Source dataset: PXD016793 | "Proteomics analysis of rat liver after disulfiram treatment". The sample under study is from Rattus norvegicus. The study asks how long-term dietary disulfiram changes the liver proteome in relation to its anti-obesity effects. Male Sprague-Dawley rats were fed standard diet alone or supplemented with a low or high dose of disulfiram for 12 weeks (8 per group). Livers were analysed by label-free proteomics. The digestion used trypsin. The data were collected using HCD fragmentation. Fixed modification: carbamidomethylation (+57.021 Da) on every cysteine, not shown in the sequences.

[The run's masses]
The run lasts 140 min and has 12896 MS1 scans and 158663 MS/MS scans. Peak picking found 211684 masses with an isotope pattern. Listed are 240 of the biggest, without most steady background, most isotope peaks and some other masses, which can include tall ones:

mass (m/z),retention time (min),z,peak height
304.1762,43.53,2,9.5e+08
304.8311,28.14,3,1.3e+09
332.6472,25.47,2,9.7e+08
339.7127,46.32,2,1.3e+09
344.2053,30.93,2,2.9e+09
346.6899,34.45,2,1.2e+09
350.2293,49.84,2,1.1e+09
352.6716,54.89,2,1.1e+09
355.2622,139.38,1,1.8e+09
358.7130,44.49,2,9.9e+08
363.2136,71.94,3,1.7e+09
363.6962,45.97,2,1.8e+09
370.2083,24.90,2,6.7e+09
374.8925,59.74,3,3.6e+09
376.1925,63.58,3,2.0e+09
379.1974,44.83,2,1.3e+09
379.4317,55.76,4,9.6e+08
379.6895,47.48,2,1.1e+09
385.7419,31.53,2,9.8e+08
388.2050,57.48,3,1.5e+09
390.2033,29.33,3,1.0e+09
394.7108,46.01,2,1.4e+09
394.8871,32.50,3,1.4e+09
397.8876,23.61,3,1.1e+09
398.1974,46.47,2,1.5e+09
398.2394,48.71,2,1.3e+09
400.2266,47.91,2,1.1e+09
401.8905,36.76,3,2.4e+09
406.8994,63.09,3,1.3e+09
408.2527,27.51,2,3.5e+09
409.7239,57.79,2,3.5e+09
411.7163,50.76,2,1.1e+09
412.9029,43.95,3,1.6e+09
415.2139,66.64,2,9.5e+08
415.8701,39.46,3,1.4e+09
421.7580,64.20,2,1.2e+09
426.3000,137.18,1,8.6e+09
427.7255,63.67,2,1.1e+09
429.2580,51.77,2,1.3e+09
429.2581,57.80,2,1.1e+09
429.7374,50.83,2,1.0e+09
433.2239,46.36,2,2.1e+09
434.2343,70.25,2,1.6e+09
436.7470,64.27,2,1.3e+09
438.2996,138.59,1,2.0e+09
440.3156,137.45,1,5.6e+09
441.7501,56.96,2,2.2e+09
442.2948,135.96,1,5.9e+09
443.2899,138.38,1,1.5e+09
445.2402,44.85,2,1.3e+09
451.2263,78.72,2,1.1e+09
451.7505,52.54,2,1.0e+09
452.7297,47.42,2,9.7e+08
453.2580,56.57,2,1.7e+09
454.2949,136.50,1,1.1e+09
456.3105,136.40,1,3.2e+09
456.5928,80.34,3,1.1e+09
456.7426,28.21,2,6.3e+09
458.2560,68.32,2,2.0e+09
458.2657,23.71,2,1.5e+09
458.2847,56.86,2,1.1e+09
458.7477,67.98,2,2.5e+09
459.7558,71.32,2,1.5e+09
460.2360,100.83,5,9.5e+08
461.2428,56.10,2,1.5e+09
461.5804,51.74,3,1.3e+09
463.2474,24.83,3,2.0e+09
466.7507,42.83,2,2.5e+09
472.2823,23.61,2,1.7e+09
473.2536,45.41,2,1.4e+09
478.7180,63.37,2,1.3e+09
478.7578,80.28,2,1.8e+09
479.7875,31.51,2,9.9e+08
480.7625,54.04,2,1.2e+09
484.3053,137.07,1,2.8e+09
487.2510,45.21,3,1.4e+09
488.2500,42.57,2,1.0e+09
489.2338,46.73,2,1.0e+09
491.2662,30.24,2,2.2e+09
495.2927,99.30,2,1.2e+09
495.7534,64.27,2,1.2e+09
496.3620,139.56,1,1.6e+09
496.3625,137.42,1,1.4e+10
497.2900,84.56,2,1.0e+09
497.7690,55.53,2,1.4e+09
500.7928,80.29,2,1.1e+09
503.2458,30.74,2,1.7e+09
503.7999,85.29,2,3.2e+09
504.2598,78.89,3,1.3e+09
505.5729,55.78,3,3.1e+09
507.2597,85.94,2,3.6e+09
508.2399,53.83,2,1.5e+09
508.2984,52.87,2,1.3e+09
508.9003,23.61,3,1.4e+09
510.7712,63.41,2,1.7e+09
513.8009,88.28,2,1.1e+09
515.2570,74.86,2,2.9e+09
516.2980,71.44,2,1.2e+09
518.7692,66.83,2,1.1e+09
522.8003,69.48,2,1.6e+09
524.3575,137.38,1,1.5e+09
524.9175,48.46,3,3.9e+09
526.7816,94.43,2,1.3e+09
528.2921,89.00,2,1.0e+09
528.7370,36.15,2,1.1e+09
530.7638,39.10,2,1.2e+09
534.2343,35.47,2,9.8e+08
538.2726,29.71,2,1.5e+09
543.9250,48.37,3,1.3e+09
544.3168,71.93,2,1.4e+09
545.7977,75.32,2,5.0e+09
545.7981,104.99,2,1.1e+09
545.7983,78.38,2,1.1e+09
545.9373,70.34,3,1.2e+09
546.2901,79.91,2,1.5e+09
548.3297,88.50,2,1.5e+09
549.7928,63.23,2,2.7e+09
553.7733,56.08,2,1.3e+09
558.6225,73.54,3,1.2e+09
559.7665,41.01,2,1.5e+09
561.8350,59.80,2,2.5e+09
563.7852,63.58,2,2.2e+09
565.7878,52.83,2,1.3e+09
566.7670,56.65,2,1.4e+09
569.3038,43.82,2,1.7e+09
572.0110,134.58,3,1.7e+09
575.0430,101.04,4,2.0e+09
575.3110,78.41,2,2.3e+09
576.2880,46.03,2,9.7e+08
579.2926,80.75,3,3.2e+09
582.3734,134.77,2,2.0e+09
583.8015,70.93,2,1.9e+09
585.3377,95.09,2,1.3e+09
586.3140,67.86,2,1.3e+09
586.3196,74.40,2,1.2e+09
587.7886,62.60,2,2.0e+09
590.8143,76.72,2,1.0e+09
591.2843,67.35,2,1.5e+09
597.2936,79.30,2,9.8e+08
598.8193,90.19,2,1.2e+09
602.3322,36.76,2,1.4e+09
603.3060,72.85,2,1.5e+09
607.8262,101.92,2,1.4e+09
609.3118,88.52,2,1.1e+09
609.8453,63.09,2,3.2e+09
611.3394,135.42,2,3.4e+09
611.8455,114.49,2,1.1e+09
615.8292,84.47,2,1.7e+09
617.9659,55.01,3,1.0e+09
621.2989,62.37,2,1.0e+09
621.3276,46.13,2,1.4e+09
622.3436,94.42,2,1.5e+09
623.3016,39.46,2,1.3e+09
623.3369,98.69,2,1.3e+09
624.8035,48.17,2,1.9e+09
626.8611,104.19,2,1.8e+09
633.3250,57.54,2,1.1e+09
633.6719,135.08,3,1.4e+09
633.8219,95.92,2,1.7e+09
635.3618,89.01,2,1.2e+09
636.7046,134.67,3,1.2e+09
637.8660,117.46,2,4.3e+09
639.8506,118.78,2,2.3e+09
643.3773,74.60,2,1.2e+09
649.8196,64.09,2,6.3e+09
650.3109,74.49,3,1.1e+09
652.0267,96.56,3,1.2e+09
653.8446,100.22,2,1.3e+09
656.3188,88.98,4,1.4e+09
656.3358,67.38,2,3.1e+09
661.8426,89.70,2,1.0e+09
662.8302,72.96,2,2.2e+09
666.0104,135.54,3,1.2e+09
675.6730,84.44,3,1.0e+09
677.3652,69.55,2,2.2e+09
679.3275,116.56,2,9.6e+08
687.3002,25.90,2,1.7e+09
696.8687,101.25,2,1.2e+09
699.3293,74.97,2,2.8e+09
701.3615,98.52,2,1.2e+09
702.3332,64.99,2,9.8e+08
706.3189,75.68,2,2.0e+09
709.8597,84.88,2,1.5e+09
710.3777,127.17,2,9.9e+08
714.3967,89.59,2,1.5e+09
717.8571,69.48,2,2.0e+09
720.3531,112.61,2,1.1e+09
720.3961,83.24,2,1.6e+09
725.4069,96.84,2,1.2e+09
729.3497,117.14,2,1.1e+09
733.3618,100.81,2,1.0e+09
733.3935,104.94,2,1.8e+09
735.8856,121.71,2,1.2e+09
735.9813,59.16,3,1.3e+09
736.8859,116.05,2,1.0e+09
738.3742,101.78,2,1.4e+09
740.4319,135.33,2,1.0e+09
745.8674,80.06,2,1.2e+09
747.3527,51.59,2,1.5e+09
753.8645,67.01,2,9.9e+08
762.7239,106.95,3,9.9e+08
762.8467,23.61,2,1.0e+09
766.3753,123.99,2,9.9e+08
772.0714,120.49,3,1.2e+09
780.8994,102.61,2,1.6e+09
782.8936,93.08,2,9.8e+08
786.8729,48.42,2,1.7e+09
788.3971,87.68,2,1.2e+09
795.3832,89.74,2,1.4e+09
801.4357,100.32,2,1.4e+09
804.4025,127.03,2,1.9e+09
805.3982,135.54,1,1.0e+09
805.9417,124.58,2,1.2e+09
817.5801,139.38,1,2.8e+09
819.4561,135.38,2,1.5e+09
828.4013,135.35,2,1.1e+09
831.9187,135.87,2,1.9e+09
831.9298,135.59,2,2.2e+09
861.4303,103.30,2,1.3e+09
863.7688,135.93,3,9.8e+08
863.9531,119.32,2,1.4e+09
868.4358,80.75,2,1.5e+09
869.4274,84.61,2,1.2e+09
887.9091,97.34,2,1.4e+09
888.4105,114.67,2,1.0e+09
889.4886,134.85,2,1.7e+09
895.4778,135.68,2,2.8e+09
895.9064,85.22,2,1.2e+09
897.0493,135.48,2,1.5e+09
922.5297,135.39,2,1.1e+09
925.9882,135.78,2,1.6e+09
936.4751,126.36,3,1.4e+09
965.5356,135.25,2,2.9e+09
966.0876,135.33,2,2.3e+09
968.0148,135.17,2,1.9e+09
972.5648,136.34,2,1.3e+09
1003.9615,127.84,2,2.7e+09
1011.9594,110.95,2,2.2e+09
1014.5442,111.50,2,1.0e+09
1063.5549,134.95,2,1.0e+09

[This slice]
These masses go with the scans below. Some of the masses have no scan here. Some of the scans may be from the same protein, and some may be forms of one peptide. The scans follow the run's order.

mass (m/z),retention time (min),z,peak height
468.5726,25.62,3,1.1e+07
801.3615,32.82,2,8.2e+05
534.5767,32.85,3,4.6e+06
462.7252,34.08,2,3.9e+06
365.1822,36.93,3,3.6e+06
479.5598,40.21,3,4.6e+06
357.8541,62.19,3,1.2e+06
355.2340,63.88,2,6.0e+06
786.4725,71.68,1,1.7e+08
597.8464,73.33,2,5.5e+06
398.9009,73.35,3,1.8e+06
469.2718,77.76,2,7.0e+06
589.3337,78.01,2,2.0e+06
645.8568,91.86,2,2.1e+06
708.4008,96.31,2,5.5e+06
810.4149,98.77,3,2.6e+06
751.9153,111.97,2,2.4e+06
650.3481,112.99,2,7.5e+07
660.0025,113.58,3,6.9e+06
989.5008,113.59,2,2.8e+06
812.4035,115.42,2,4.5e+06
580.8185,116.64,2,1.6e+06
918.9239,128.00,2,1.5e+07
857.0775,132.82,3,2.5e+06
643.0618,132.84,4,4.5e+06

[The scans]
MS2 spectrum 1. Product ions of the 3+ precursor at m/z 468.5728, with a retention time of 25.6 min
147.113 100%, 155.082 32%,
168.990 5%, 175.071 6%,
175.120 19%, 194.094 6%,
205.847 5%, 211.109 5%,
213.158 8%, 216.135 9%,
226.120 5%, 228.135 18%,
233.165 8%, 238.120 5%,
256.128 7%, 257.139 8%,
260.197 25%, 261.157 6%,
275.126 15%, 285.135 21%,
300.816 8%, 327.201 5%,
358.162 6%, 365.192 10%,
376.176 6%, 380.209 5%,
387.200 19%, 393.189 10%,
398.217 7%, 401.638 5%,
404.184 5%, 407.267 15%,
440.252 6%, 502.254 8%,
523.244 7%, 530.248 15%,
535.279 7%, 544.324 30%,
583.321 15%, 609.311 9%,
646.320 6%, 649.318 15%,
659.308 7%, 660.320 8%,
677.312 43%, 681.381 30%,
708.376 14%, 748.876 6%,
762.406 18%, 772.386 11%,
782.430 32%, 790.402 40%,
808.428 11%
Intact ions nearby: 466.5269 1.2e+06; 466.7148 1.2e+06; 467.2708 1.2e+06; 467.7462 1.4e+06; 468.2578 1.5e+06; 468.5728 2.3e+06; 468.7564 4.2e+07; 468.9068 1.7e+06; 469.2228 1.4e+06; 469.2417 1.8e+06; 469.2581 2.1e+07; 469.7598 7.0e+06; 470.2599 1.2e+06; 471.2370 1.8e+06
Sequence: no reliable match
Several fragments fit a peptide of similar m/z: GPTHHFIK, charge 2, m/z 468.76; its peaks: y1 (147.113), b2 (155.082), b3 (256.128), y2 (260.197), b4 (393.189), y3 (407.267), b5 (530.248), y4 (544.324), b6 (677.312), y5 (681.381), y6 (782.430), b7 (790.402)

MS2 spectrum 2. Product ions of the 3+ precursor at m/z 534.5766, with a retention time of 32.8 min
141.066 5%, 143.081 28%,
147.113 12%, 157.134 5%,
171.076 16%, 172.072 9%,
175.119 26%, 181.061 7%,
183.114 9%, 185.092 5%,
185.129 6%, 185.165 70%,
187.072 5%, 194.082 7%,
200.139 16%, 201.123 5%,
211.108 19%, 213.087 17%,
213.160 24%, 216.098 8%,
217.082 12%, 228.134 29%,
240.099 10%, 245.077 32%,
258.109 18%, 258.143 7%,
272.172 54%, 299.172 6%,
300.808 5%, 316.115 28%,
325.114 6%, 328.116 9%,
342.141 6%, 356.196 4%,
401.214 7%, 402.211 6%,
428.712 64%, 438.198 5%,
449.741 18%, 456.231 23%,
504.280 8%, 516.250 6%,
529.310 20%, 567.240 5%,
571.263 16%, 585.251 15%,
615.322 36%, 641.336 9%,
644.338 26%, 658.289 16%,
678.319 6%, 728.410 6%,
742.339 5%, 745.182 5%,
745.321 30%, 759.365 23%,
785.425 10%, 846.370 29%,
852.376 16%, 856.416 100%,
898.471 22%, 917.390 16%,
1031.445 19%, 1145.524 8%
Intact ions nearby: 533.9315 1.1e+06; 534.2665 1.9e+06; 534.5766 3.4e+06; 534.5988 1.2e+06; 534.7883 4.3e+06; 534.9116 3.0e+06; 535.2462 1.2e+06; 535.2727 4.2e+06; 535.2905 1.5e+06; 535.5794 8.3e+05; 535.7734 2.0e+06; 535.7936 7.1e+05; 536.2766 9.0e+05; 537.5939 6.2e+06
Sequence: AADEALNATSSN[Deamidated]GSHR
ID confidence: very high
Source protein: Stromal interaction molecule 1 (Stim1, P84903)
Peak identities: b2 (143.081), y1 (175.119), b3-H2O (240.099), b3 (258.109), int(ALN) (299.172), int(ADE) (316.115), y4 (456.231), y6 (658.289), y7 (745.321), y8 (846.370)

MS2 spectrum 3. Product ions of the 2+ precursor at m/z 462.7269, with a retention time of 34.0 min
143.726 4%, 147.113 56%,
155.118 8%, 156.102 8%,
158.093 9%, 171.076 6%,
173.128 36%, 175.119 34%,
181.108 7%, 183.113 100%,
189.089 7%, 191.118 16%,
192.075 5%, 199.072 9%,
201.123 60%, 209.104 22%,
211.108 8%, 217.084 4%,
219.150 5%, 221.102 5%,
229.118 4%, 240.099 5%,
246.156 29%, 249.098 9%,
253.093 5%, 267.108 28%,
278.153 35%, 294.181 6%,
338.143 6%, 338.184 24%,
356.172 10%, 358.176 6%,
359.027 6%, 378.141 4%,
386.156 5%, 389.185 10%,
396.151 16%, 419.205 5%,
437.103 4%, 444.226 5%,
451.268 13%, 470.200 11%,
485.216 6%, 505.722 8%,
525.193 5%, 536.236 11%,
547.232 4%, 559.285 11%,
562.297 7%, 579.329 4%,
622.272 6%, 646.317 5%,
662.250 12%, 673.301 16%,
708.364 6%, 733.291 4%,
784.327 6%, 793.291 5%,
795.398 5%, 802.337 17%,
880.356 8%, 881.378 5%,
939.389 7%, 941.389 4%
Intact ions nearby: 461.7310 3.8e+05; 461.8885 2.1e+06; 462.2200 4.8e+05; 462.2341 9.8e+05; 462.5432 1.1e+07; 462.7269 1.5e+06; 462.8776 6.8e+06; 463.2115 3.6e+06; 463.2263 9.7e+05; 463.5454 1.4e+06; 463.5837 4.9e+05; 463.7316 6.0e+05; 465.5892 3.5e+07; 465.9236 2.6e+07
Sequence: ESEQIYR
ID confidence: very high
Source protein: Rat MHC class I cell surface antigen mRNA (Q31265)
Peak identities: y1-NH3 (158.093), y1 (175.119), a2 (189.089), b2-H2O (199.072), b2 (217.084), y2 (338.184), y3 (451.268), y4-NH3 (562.297), y4 (579.329), y5 (708.364), b6-NH3 (733.291), y6 (795.398)

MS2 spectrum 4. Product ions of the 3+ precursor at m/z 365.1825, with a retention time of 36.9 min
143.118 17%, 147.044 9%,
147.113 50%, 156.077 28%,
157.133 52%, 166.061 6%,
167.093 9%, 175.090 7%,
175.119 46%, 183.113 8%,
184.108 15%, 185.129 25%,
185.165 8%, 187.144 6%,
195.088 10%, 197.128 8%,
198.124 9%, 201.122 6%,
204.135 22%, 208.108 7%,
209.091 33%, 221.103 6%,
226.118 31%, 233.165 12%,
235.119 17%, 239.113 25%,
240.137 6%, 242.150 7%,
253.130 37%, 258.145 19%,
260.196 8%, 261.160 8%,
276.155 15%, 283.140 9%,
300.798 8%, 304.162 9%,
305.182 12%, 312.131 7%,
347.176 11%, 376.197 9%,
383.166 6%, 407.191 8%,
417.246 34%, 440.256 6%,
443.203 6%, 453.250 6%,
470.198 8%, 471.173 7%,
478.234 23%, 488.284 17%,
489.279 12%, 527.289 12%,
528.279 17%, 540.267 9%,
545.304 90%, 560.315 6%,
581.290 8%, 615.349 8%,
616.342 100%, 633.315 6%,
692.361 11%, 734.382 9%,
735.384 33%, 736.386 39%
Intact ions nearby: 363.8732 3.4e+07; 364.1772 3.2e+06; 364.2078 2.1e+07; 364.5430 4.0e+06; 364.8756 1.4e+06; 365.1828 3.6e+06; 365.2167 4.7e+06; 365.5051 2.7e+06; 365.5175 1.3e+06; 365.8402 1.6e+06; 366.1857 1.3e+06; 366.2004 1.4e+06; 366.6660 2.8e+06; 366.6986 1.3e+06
Sequence: YTHTIAMEK
ID confidence: high
Source protein: Polyribonucleotide nucleotidyltransferase 1, mitochondrial (Pnpt1, G3V6G7)
Peak identities: y1 (147.113), y2-H2O (258.145), y2 (276.155), y3 (407.191), y4 (478.234), y6 (692.361)

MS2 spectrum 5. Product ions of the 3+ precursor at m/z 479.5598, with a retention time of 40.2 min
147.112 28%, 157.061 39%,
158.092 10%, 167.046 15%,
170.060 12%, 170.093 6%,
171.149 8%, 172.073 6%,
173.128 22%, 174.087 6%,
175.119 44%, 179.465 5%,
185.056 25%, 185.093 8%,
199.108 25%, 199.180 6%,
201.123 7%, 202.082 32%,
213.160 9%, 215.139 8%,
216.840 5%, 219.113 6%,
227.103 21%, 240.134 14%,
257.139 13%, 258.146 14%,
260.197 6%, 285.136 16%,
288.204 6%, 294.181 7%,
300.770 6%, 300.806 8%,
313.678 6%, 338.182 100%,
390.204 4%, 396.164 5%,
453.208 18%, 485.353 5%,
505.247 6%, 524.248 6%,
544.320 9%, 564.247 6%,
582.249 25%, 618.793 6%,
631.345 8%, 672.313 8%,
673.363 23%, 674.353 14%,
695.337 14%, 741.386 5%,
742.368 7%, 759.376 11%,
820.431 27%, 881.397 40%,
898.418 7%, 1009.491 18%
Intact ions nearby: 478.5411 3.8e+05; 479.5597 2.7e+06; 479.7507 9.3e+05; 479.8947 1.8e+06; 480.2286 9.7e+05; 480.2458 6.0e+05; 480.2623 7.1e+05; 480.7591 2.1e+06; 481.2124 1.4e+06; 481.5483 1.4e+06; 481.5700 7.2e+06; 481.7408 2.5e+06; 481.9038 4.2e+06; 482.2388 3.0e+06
Sequence: SNPEKGEIEDYR
ID confidence: very high
Source protein: Polyribonucleotide nucleotidyltransferase 1, mitochondrial (Pnpt1, G3V6G7)
Peak identities: y1-NH3 (158.092), a2 (174.087), y1 (175.119), b2-NH3 (185.056), int(PE-CO) (199.108), b2 (202.082), int(PE) (227.103), int(EK-H2O) (240.134), int(EK) (258.146), y2 (338.182), y3 (453.208), y8(2+) (505.247), y4-H2O (564.247), y4 (582.249), y5 (695.337), y7 (881.397), y8 (1009.491)

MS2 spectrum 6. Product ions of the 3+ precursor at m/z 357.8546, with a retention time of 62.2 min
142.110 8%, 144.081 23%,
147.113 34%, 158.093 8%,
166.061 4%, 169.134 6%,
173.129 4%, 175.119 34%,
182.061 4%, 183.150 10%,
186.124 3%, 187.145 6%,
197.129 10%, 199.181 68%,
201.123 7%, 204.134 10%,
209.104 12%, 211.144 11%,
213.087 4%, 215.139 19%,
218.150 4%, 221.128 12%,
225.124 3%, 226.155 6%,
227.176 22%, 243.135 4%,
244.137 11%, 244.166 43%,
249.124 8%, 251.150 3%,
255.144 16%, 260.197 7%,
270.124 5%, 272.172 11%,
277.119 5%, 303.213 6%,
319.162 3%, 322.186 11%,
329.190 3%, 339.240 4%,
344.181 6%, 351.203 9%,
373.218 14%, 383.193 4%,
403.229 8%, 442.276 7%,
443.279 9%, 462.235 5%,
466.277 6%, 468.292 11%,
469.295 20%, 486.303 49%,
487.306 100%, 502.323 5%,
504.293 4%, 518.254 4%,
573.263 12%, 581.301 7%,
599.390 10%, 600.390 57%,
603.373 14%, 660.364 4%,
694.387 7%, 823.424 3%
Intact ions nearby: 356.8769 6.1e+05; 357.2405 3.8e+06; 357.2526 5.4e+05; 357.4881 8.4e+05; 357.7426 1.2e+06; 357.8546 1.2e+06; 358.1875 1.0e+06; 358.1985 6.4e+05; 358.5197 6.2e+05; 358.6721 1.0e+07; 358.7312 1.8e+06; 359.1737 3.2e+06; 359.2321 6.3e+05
Sequence: TFELDYKR
ID confidence: high
Source protein: Beta-galactosidase (Glb1, A6I3N5)
Peak identities: y1-NH3 (158.093), y1 (175.119), a2 (221.128), b2 (249.124), y2 (303.213), y3 (466.277), y4 (581.301), y5 (694.387), y6 (823.424)

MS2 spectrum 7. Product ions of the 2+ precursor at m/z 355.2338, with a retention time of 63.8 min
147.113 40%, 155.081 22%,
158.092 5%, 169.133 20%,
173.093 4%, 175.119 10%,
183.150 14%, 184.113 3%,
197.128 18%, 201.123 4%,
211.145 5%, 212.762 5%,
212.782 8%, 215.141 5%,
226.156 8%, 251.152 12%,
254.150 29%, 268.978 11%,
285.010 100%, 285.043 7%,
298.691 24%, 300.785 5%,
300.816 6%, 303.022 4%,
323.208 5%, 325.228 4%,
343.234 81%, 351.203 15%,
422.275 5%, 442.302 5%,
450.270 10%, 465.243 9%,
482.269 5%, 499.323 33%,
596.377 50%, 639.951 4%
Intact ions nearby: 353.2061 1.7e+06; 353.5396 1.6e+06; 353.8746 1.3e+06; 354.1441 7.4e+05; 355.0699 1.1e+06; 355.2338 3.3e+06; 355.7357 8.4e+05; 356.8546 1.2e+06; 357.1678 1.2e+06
Sequence: LPGVPVK
ID confidence: high
Source protein: Polyribonucleotide nucleotidyltransferase 1, mitochondrial (Pnpt1, G3V6G7)
Peak identities: y1 (147.113), int(PG) (155.081), int(VP-CO) (169.133), a2 (183.150), int(VP) (197.128), b2 (211.145), int(PGV) (254.150), y6(2+) (298.691), y3 (343.234), int(PGVP) (351.203), y4 (442.302), int(PGVPV) (450.270), y5 (499.323), y6 (596.377)

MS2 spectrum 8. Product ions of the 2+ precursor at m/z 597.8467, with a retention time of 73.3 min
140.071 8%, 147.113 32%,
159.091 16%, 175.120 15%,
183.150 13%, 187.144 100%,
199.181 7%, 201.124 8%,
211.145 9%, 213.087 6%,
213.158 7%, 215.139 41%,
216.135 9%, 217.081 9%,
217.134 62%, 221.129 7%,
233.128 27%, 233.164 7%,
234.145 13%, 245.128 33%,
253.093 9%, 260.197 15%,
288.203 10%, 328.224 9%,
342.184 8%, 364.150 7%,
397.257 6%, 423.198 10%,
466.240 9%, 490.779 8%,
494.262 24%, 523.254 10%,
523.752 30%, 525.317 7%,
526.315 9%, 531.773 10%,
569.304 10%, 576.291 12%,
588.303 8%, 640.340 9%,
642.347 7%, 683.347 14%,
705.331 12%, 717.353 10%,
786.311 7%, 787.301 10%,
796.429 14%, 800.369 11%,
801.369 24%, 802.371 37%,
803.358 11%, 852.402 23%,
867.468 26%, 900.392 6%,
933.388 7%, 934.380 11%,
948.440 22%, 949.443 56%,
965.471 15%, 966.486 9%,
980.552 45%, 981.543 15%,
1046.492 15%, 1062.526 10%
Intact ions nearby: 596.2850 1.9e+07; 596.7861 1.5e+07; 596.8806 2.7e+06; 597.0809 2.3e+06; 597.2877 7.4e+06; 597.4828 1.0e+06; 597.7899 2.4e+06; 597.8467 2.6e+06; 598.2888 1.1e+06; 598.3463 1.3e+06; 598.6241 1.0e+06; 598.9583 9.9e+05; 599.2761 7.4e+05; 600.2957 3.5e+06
Sequence: TILALNHGLDK
ID confidence: very high
Source protein: Stromal interaction molecule 1 (Stim1, P84903)
Peak identities: y1 (147.113), a2 (187.144), b2 (215.139), b3 (328.224), int(HGLD) (423.198), y9(2+) (490.779), y5 (569.304), y6 (683.347), y7 (796.429), y8 (867.468), y9 (980.552)

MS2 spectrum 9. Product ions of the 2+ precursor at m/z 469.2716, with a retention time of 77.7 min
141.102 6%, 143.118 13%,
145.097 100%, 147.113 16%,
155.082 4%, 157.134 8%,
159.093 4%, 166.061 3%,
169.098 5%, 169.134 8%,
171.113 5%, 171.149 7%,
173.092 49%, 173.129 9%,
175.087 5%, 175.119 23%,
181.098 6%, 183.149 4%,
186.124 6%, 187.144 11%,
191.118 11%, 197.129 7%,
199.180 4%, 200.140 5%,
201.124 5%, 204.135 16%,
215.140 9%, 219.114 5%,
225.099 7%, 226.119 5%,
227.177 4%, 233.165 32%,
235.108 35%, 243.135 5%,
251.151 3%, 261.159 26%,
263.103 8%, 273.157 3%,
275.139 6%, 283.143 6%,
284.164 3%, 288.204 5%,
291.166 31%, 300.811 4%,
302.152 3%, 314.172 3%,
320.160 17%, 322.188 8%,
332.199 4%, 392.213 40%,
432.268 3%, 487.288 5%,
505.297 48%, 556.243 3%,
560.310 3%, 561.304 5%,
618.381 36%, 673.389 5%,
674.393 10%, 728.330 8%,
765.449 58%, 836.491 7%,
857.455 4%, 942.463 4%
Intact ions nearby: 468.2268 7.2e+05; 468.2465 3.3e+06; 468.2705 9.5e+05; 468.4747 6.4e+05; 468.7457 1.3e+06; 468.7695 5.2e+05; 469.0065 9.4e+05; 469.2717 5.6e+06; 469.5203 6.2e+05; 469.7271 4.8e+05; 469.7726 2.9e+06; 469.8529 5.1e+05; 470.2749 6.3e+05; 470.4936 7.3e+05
Sequence: TAFLLTSGK
ID confidence: very high
Source protein: Rat MHC class I cell surface antigen mRNA (Q31265)
Peak identities: a2 (145.097), y1 (147.113), b2-H2O (155.082), b2 (173.092), y2-H2O (186.124), int(LT-CO) (187.144), int(AF-CO) (191.118), int(LT-H2O) (197.129), int(LL-CO) (199.180), y2 (204.135), int(LT) (215.140), int(AF) (219.114), int(LL) (227.177), int(FL-CO) (233.165), int(FL) (261.159), y3-H2O (273.157), y3 (291.166), b3-H2O (302.152), b3 (320.160), int(AFL) (332.199), y4 (392.213), y5-H2O (487.288), y5 (505.297), y6 (618.381), y7 (765.449), y8 (836.491)

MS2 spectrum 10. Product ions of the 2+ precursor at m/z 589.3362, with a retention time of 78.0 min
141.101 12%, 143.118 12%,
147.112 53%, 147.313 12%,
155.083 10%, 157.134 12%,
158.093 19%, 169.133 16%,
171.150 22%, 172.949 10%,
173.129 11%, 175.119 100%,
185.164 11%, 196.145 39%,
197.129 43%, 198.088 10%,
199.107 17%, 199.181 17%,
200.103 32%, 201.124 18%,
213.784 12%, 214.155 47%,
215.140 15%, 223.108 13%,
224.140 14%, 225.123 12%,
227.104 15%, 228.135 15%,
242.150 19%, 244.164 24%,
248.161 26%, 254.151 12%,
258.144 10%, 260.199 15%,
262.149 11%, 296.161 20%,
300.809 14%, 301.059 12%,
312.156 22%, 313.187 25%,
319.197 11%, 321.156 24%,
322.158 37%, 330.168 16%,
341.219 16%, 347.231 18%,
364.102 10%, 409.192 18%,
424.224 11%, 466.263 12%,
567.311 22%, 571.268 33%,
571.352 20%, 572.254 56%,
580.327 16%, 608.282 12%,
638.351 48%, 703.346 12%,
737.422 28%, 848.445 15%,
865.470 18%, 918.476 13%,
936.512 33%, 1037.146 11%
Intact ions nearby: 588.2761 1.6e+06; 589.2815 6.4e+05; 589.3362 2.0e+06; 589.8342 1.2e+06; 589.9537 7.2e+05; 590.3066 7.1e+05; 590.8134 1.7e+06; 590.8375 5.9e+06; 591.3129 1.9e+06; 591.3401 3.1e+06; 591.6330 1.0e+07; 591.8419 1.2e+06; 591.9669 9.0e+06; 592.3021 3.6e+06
Sequence: QLAQVATFATK
ID confidence: high
Source protein: Peptidoglycan recognition protein 2 (Pglyrp2, M0R485)
Peak identities: y1 (147.112), a2 (214.155), b2-H2O (224.140), b2-NH3 (225.123), b2 (242.150), y2 (248.161), b3-NH3 (296.161), b3 (313.187), y3 (319.197), b4-NH3 (424.224), y4 (466.263), y5 (567.311), precursor-H2O(2+) (580.327), y6 (638.351), y7 (737.422), y8-NH3 (848.445), y8 (865.470), y9 (936.512)

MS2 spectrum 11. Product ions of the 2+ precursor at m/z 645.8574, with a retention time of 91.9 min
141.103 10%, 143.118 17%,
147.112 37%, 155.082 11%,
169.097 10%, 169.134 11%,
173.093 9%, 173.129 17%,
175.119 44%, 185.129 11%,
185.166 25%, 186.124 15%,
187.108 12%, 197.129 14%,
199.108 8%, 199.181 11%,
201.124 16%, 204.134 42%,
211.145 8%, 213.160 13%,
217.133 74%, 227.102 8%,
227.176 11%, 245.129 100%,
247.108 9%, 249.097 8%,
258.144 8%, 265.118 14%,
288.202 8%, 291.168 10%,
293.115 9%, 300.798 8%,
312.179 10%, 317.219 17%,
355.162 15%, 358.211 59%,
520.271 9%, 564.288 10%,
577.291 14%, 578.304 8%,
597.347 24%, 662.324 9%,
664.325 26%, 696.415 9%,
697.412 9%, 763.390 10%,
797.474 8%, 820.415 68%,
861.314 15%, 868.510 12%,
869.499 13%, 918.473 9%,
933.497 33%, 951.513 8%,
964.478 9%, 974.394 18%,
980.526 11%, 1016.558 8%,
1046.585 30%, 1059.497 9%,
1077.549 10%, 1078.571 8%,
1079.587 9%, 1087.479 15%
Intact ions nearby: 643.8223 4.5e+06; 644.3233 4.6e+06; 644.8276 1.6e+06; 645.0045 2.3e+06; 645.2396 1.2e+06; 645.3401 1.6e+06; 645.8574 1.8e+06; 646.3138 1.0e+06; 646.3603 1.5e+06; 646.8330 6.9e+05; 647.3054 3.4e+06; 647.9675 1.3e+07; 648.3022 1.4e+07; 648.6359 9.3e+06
Sequence: PFLIGVSGGTASGK
ID confidence: very high
Source protein: Uridine-cytidine kinase 2 (Uck2, Q9QYG8)
Peak identities: y1 (147.112), int(TA-H2O) (155.082), int(TA) (173.093), y2-H2O (186.124), y2-NH3 (187.108), int(LI-CO) (199.181), y2 (204.134), a2 (217.133), int(LI) (227.176), b2 (245.129), y3 (291.168), b3 (358.211), y6 (520.271), y7 (577.291), y8 (664.325), y9 (763.390), y10 (820.415), y11 (933.497), y12 (1046.585)

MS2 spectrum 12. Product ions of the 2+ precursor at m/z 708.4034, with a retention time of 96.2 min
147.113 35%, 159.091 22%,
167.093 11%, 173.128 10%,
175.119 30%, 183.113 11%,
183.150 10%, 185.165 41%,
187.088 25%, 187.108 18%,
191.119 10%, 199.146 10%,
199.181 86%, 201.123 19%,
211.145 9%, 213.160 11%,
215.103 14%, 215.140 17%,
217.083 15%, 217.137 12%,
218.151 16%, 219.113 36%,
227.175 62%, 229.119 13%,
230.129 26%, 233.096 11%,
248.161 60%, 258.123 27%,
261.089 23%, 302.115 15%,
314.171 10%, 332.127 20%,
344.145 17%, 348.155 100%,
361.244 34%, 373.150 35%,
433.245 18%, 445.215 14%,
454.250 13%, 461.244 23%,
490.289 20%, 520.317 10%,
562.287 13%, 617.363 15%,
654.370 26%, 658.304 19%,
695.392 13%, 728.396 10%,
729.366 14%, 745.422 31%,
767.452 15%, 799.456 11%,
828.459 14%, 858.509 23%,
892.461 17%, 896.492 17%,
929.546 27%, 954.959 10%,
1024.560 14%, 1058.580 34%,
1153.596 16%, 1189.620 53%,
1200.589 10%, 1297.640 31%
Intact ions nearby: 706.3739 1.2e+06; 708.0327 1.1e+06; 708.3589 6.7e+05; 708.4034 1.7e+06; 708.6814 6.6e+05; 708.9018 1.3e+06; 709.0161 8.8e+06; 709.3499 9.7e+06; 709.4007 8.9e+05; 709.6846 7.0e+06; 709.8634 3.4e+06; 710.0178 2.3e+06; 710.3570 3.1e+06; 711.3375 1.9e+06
Sequence: IIMEAIQQATVAK
ID confidence: very high
Source protein: Polyribonucleotide nucleotidyltransferase 1, mitochondrial (Pnpt1, G3V6G7)
Peak identities: y1 (147.113), a2 (199.181), y2-NH3 (201.123), y2 (218.151), b2 (227.175), int(EAI) (314.171), int(MEA) (332.127), int(IMEA) (445.215), y6 (617.363), y7-NH3 (728.396), y7 (745.422), y8 (858.509), y9 (929.546), y10 (1058.580), y11 (1189.620)
Likely co-fragmented peptide: AWDVEVQGSEQELSLHAAR, charge 3, m/z 709.02; its peaks: y1 (175.119), b2 (258.123), b3 (373.150), y4 (454.250), y6 (654.370), y7 (767.452), y8 (896.492), y9 (1024.560), y10 (1153.596)

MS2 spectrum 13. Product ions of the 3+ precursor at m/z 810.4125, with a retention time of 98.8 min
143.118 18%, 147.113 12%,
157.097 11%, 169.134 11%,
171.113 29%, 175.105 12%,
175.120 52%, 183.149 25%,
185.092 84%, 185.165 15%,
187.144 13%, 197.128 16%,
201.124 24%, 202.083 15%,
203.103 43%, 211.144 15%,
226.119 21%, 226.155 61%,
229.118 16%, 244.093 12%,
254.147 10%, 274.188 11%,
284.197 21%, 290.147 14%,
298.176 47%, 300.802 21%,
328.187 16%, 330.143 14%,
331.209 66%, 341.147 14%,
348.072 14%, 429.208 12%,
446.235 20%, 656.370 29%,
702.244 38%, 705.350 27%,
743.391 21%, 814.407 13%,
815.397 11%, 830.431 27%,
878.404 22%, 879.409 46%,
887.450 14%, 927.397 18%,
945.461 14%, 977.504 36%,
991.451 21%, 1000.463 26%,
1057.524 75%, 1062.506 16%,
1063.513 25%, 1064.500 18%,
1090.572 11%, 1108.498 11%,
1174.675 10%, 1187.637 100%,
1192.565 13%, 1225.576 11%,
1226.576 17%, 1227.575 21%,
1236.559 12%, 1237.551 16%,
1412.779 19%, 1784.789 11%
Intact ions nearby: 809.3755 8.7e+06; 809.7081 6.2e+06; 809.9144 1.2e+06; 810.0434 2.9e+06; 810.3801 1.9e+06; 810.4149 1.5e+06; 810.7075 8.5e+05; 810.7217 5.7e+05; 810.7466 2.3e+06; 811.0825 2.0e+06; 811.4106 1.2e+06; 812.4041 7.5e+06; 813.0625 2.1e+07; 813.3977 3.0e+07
Sequence: TTLPQDCSNPKPIFSSPIN[Deamidated]GVR
ID confidence: very high
Source protein: Beta-galactosidase (Glb1, A6I3N5)
Peak identities: int(GV) (157.097), a2 (175.105), y1 (175.120), int(LP-CO) (183.149), b2-H2O (185.092), int(IN[Deamidated]-CO) (201.124), int(SN) (202.083), b2 (203.103), int(LP) (211.144), int(PQ) (226.119), int(PK) (226.155), int(IN[Deamidated]) (229.118), int(QD) (244.093), y2 (274.188), b3-H2O (298.176), y3 (331.209), int(PQD) (341.147), y4-NH3 (429.208), y4 (446.235), y6 (656.370), y19(3+) (705.350), y7 (743.391), y8 (830.431), y16(2+) (887.450), y9 (977.504), y18-NH3(2+) (1000.463), y19(2+) (1057.524), y10 (1090.572), y11 (1187.637), b11-NH3 (1225.576), y13 (1412.779)

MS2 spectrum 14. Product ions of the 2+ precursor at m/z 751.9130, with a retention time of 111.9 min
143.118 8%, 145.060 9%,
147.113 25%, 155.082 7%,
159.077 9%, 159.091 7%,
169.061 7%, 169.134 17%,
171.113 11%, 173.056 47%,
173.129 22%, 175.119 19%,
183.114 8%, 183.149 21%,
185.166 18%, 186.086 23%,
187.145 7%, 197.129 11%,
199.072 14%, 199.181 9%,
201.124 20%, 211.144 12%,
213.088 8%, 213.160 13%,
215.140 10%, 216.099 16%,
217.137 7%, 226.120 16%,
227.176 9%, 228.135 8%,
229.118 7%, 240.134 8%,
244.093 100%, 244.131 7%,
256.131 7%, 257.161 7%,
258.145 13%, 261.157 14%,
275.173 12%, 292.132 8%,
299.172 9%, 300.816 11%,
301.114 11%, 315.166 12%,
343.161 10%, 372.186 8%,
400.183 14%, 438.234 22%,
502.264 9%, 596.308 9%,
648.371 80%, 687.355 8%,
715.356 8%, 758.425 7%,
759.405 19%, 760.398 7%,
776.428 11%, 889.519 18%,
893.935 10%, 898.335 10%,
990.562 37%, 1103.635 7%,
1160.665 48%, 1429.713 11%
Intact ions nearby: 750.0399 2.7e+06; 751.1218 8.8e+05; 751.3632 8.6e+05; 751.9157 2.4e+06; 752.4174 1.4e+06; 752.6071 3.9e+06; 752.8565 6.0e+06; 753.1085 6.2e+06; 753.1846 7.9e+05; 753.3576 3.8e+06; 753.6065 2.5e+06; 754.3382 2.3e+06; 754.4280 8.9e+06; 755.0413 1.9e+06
Sequence: DGAVGLTLQPLYQK
ID confidence: very high
Source protein: Deoxyribonuclease-2-alpha (Dnase2, Q9QZK8)
Peak identities: int(AV-CO) (143.118), a2 (145.060), y1 (147.113), int(AV) (171.113), b2 (173.056), int(PL-CO) (183.149), int(LT-CO) (187.145), int(LT-H2O) (197.129), int(PL) (211.144), int(LT) (215.140), a3 (216.099), int(QP) (226.120), int(GAV) (228.135), b3 (244.093), y2-H2O (257.161), y2-NH3 (258.145), y2 (275.173), int(YQ) (292.132), a4 (315.166), b4 (343.161), a5 (372.186), b5 (400.183), y3 (438.234), int(QPLY) (502.264), b7-H2O (596.308), y5 (648.371), y6-NH3 (759.405), y6 (776.428), y7 (889.519), y8 (990.562), y9 (1103.635), y10 (1160.665)

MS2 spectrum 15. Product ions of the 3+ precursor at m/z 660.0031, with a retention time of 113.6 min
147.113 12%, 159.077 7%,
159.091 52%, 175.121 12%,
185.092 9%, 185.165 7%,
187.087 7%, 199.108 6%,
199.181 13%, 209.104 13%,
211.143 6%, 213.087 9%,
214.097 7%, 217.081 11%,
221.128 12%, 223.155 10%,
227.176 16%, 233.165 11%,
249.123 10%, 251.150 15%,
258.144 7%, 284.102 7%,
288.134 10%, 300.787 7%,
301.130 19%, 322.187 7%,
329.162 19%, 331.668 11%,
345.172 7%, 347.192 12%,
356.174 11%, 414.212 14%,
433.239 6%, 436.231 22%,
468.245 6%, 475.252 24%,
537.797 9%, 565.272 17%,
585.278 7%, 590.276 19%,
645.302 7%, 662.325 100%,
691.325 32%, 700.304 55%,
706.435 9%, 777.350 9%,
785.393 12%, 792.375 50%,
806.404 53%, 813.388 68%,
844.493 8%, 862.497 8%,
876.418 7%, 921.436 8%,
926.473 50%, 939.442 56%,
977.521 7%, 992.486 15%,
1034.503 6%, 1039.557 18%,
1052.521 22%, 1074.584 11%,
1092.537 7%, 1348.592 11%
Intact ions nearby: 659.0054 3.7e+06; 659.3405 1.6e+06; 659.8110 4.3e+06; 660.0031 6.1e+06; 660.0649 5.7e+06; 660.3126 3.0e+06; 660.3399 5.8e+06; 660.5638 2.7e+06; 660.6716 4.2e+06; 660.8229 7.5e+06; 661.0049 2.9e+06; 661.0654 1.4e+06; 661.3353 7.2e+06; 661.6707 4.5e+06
Sequence: YHLGNDIILFTTDGAAEK
ID confidence: very high
Source protein: Beta-galactosidase (Glb1, A6I3N5)
Peak identities: y1 (147.113), int(II-CO) (199.181), int(TD) (217.081), int(FT-CO) (221.128), int(HL-CO) (223.155), int(II) (227.176), int(FT) (249.123), int(HL) (251.150), y2-H2O (258.144), b2 (301.130), y3 (347.192), b3 (414.212), y5 (475.252), b5 (585.278), y6 (590.276), y7 (691.325), b6 (700.304), a7 (785.393), y8 (792.375), b7 (813.388), y9-H2O (921.436), b8 (926.473), y9 (939.442), b9 (1039.557), y10 (1052.521)

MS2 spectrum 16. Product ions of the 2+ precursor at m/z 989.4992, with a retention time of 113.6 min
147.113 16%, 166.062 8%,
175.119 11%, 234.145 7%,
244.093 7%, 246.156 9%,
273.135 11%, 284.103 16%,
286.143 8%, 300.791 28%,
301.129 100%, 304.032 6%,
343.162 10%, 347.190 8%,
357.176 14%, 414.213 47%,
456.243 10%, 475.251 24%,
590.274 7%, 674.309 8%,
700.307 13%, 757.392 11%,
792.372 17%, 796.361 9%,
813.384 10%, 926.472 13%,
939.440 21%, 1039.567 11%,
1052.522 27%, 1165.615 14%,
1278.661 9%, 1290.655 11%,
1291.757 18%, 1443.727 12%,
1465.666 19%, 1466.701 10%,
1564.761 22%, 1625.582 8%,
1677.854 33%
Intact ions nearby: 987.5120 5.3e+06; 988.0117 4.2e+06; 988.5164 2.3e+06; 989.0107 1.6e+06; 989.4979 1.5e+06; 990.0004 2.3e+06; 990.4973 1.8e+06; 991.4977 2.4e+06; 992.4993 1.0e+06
The same neutral mass as scan 15, at another charge and at about the same time. The peaks in common include scan 15's b9, y1, y3, y5, y6, y8, y9 and y10.
Sequence: YHLGNDIILFTTDGAAEK
ID confidence: very high
Source protein: Beta-galactosidase (Glb1, A6I3N5)
Peak identities: y1 (147.113), int(DGA) (244.093), a2 (273.135), b2 (301.129), int(NDI) (343.162), y3 (347.190), b3 (414.213), int(NDII) (456.243), y5 (475.251), y6 (590.274), y7-NH3 (674.309), b6 (700.307), y8 (792.372), b7-NH3 (796.361), b7 (813.384), b8 (926.472), y9 (939.440), b9 (1039.567), y10 (1052.522), y11 (1165.615), y15 (1564.761), y16 (1677.854)

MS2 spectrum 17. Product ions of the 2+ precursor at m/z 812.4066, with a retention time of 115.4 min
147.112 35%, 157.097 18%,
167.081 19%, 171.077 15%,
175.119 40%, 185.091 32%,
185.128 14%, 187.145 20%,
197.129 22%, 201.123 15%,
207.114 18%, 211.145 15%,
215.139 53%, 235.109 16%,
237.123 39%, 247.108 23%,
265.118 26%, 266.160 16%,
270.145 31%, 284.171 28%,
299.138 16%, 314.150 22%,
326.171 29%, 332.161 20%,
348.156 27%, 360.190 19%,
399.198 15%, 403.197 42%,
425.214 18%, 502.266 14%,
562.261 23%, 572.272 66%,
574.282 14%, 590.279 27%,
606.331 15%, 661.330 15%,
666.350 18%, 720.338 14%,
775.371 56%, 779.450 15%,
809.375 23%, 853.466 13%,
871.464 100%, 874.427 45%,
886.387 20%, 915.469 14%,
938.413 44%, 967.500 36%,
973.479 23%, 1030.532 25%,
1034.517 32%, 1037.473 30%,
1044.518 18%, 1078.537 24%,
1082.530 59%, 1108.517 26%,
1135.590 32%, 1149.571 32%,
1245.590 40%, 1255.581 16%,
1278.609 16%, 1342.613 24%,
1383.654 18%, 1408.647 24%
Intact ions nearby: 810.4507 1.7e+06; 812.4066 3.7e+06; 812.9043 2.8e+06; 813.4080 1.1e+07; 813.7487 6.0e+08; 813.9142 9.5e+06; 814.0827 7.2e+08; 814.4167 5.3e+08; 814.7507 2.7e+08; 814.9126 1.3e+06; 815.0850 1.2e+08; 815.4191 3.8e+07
Sequence: Q[Ammonia-loss]LTYTYPLVYDHK
ID confidence: moderate
Runners-up: LTYYDGMIQLSYR with an M+1 precursor [very low]
Different peptides fit this precursor.
Source protein: Deoxyribonuclease-2-alpha (Dnase2, Q9QZK8), if the peptide is right
Peak identities, assuming the first: y1 (147.112), a2 (197.129), b2-H2O (207.114), y2-H2O (266.160), y2 (284.171), b3 (326.171), y3 (399.198), y4 (562.261), b5-H2O (572.272), b5 (590.279), y5 (661.330), y7 (871.464), y8 (1034.517)

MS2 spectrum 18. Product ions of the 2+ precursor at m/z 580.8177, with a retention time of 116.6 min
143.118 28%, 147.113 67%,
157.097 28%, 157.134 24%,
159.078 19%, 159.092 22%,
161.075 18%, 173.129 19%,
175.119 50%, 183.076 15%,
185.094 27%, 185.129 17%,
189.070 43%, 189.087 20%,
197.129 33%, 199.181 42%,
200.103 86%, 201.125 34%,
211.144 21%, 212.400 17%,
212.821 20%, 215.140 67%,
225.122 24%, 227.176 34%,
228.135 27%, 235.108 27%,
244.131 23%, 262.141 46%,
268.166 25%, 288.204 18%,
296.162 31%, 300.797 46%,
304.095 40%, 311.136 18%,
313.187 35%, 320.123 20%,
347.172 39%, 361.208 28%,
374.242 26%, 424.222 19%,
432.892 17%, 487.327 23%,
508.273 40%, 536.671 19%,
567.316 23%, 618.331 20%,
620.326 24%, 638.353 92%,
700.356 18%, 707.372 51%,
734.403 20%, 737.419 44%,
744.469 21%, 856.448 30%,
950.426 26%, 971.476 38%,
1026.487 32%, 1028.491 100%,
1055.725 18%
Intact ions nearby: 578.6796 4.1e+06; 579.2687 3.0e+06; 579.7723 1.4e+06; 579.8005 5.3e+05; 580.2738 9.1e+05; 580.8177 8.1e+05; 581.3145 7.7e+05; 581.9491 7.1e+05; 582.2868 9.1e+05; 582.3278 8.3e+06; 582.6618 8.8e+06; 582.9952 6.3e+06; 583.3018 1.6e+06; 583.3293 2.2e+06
Relative to scan 10, the neutral mass is about 17.04 Da lighter. Recurring here: scan 10's y1, y5, y6 and y7.
Sequence: [Gln->pyro-Glu]-QLAQVATFATK
ID confidence: very high
Source protein: Peptidoglycan recognition protein 2 (Pglyrp2, M0R485)
Peak identities: y1 (147.113), a2 (197.129), b2 (225.122), a3 (268.166), b3 (296.162), b4 (424.222), y5 (567.316), y6 (638.353), y7 (737.419)

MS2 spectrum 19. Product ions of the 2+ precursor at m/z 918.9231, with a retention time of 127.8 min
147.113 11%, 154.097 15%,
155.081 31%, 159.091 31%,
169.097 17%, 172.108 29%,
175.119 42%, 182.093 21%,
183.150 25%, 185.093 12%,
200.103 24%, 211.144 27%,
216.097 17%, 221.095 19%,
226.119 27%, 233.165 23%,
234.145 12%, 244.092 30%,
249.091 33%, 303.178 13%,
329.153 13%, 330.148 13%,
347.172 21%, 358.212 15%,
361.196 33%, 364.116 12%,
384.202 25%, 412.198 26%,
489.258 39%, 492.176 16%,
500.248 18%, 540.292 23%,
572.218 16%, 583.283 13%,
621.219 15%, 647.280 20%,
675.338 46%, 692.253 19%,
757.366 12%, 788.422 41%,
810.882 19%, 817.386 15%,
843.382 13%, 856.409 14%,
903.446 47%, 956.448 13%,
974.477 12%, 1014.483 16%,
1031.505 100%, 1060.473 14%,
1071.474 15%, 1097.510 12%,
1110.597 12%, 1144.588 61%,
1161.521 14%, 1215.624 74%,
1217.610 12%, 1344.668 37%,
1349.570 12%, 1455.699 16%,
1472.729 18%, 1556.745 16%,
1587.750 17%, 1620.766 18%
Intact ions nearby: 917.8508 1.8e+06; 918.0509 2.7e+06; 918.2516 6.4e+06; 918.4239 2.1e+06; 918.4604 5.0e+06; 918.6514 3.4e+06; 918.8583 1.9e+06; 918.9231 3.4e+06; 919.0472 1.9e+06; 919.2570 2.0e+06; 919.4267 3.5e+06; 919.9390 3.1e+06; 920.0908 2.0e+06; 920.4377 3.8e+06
Sequence: M[Oxidation]TDQEAIQDLWQWR with an M+1 precursor
ID confidence: high
Source protein: Nucleophosmin (Npm1, P13084)
Peak identities: immonium W (159.091), y1 (175.119), b2-CH4SO (185.093), int(DQ-CO) (216.097), a2 (221.095), int(DQ) (244.092), b2 (249.091), y2 (361.196), b3 (364.116), y3 (489.258), b4 (492.176), b5 (621.219), y4 (675.338), b6 (692.253), y5 (788.422), y6 (903.446), y7-NH3 (1014.483), y7 (1031.505), b10-CH4SO (1097.510), y8 (1144.588), b10 (1161.521), y9 (1215.624), y10 (1344.668), y11-NH3 (1455.699), y11 (1472.729), y12 (1587.750)

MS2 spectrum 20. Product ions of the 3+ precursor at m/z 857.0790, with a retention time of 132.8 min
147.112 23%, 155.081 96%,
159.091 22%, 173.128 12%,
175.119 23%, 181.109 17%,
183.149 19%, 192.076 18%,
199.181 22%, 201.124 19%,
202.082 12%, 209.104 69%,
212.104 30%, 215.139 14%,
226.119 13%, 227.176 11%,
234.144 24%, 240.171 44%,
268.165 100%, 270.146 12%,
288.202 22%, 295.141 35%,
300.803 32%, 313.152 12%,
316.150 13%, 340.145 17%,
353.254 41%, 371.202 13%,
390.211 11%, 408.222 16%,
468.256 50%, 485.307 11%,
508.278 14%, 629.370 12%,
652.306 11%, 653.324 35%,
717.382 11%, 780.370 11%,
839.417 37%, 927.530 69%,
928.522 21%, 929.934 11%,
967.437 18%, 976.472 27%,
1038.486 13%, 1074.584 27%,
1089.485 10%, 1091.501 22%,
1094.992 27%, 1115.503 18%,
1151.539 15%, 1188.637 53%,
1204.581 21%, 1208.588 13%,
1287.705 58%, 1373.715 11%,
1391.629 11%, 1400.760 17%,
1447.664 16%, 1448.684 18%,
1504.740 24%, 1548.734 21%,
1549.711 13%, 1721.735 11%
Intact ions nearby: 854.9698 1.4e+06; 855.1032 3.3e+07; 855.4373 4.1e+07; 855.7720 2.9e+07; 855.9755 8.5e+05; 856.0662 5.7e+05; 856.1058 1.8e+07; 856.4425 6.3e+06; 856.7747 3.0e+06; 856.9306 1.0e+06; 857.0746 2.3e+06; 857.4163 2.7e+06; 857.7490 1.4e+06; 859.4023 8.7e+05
Sequence: GPLINSEFYTGWLDHWGQPHSK
ID confidence: very high
Source protein: Beta-galactosidase (Glb1, A6I3N5)
Peak identities: y1 (147.112), b2 (155.081), immonium W (159.091), y4-NH3(2+) (226.119), y2 (234.144), a3 (240.171), b3 (268.165), y3 (371.202), y4 (468.256), y7 (839.417), y15(2+) (929.934), y8 (976.472), y9 (1091.501), y18(2+) (1094.992), y19(2+) (1151.539), y10 (1204.581), y12 (1447.664), y13 (1548.734)

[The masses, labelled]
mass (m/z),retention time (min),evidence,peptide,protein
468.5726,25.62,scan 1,unlabelled,-
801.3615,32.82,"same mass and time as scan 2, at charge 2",AADEALNATSSN[Deamidated]GSHR,Stim1
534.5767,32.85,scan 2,AADEALNATSSN[Deamidated]GSHR,Stim1
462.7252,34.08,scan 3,ESEQIYR,Rat MHC class I cell surface antigen mRNA (Q31265)
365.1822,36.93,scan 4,YTHTIAMEK,Pnpt1
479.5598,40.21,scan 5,SNPEKGEIEDYR,Pnpt1
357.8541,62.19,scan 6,TFELDYKR,Glb1
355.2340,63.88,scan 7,LPGVPVK,Pnpt1
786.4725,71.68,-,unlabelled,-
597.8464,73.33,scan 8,TILALNHGLDK,Stim1
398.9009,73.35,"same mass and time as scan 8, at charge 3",TILALNHGLDK,Stim1
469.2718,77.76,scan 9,TAFLLTSGK,Rat MHC class I cell surface antigen mRNA (Q31265)
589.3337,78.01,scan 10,QLAQVATFATK,Pglyrp2
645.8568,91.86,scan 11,PFLIGVSGGTASGK,Uck2
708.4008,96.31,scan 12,IIMEAIQQATVAK,Pnpt1
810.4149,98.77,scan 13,TTLPQDCSNPKPIFSSPIN[Deamidated]GVR,Glb1
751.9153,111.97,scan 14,DGAVGLTLQPLYQK,Dnase2
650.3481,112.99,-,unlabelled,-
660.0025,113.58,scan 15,YHLGNDIILFTTDGAAEK,Glb1
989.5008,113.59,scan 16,YHLGNDIILFTTDGAAEK,Glb1
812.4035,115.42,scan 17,Q[Ammonia-loss]LTYTYPLVYDHK (uncertain),"Dnase2, if the peptide is right"
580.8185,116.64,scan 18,[Gln->pyro-Glu]-QLAQVATFATK,Pglyrp2
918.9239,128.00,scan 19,M[Oxidation]TDQEAIQDLWQWR with an M+1 precursor,Npm1
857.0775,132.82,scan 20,GPLINSEFYTGWLDHWGQPHSK,Glb1
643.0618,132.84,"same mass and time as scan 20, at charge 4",GPLINSEFYTGWLDHWGQPHSK,Glb1

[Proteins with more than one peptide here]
- Scans 2 and 8: 2 peptides of Stromal interaction molecule 1 (Stim1, P84903). These scans cover residues 543-558 and 582-592 of its 685 residues.
- Scans 3 and 9: 2 peptides of Rat MHC class I cell surface antigen mRNA (Q31265). These scans cover residues 89-95 and 339-347 of its 377 residues.
- Scans 4, 5, 7 and 12: 4 peptides of Polyribonucleotide nucleotidyltransferase 1, mitochondrial (Pnpt1, G3V6G7). These scans cover residues 286-294, 517-528 and 563-582 of its 784 residues.
- Scans 6, 13, 15, 16 and 20: 4 peptides of Beta-galactosidase (Glb1, A6I3N5). These scans cover residues 32-39, 210-227, 263-284 and 421-442 of its 647 residues.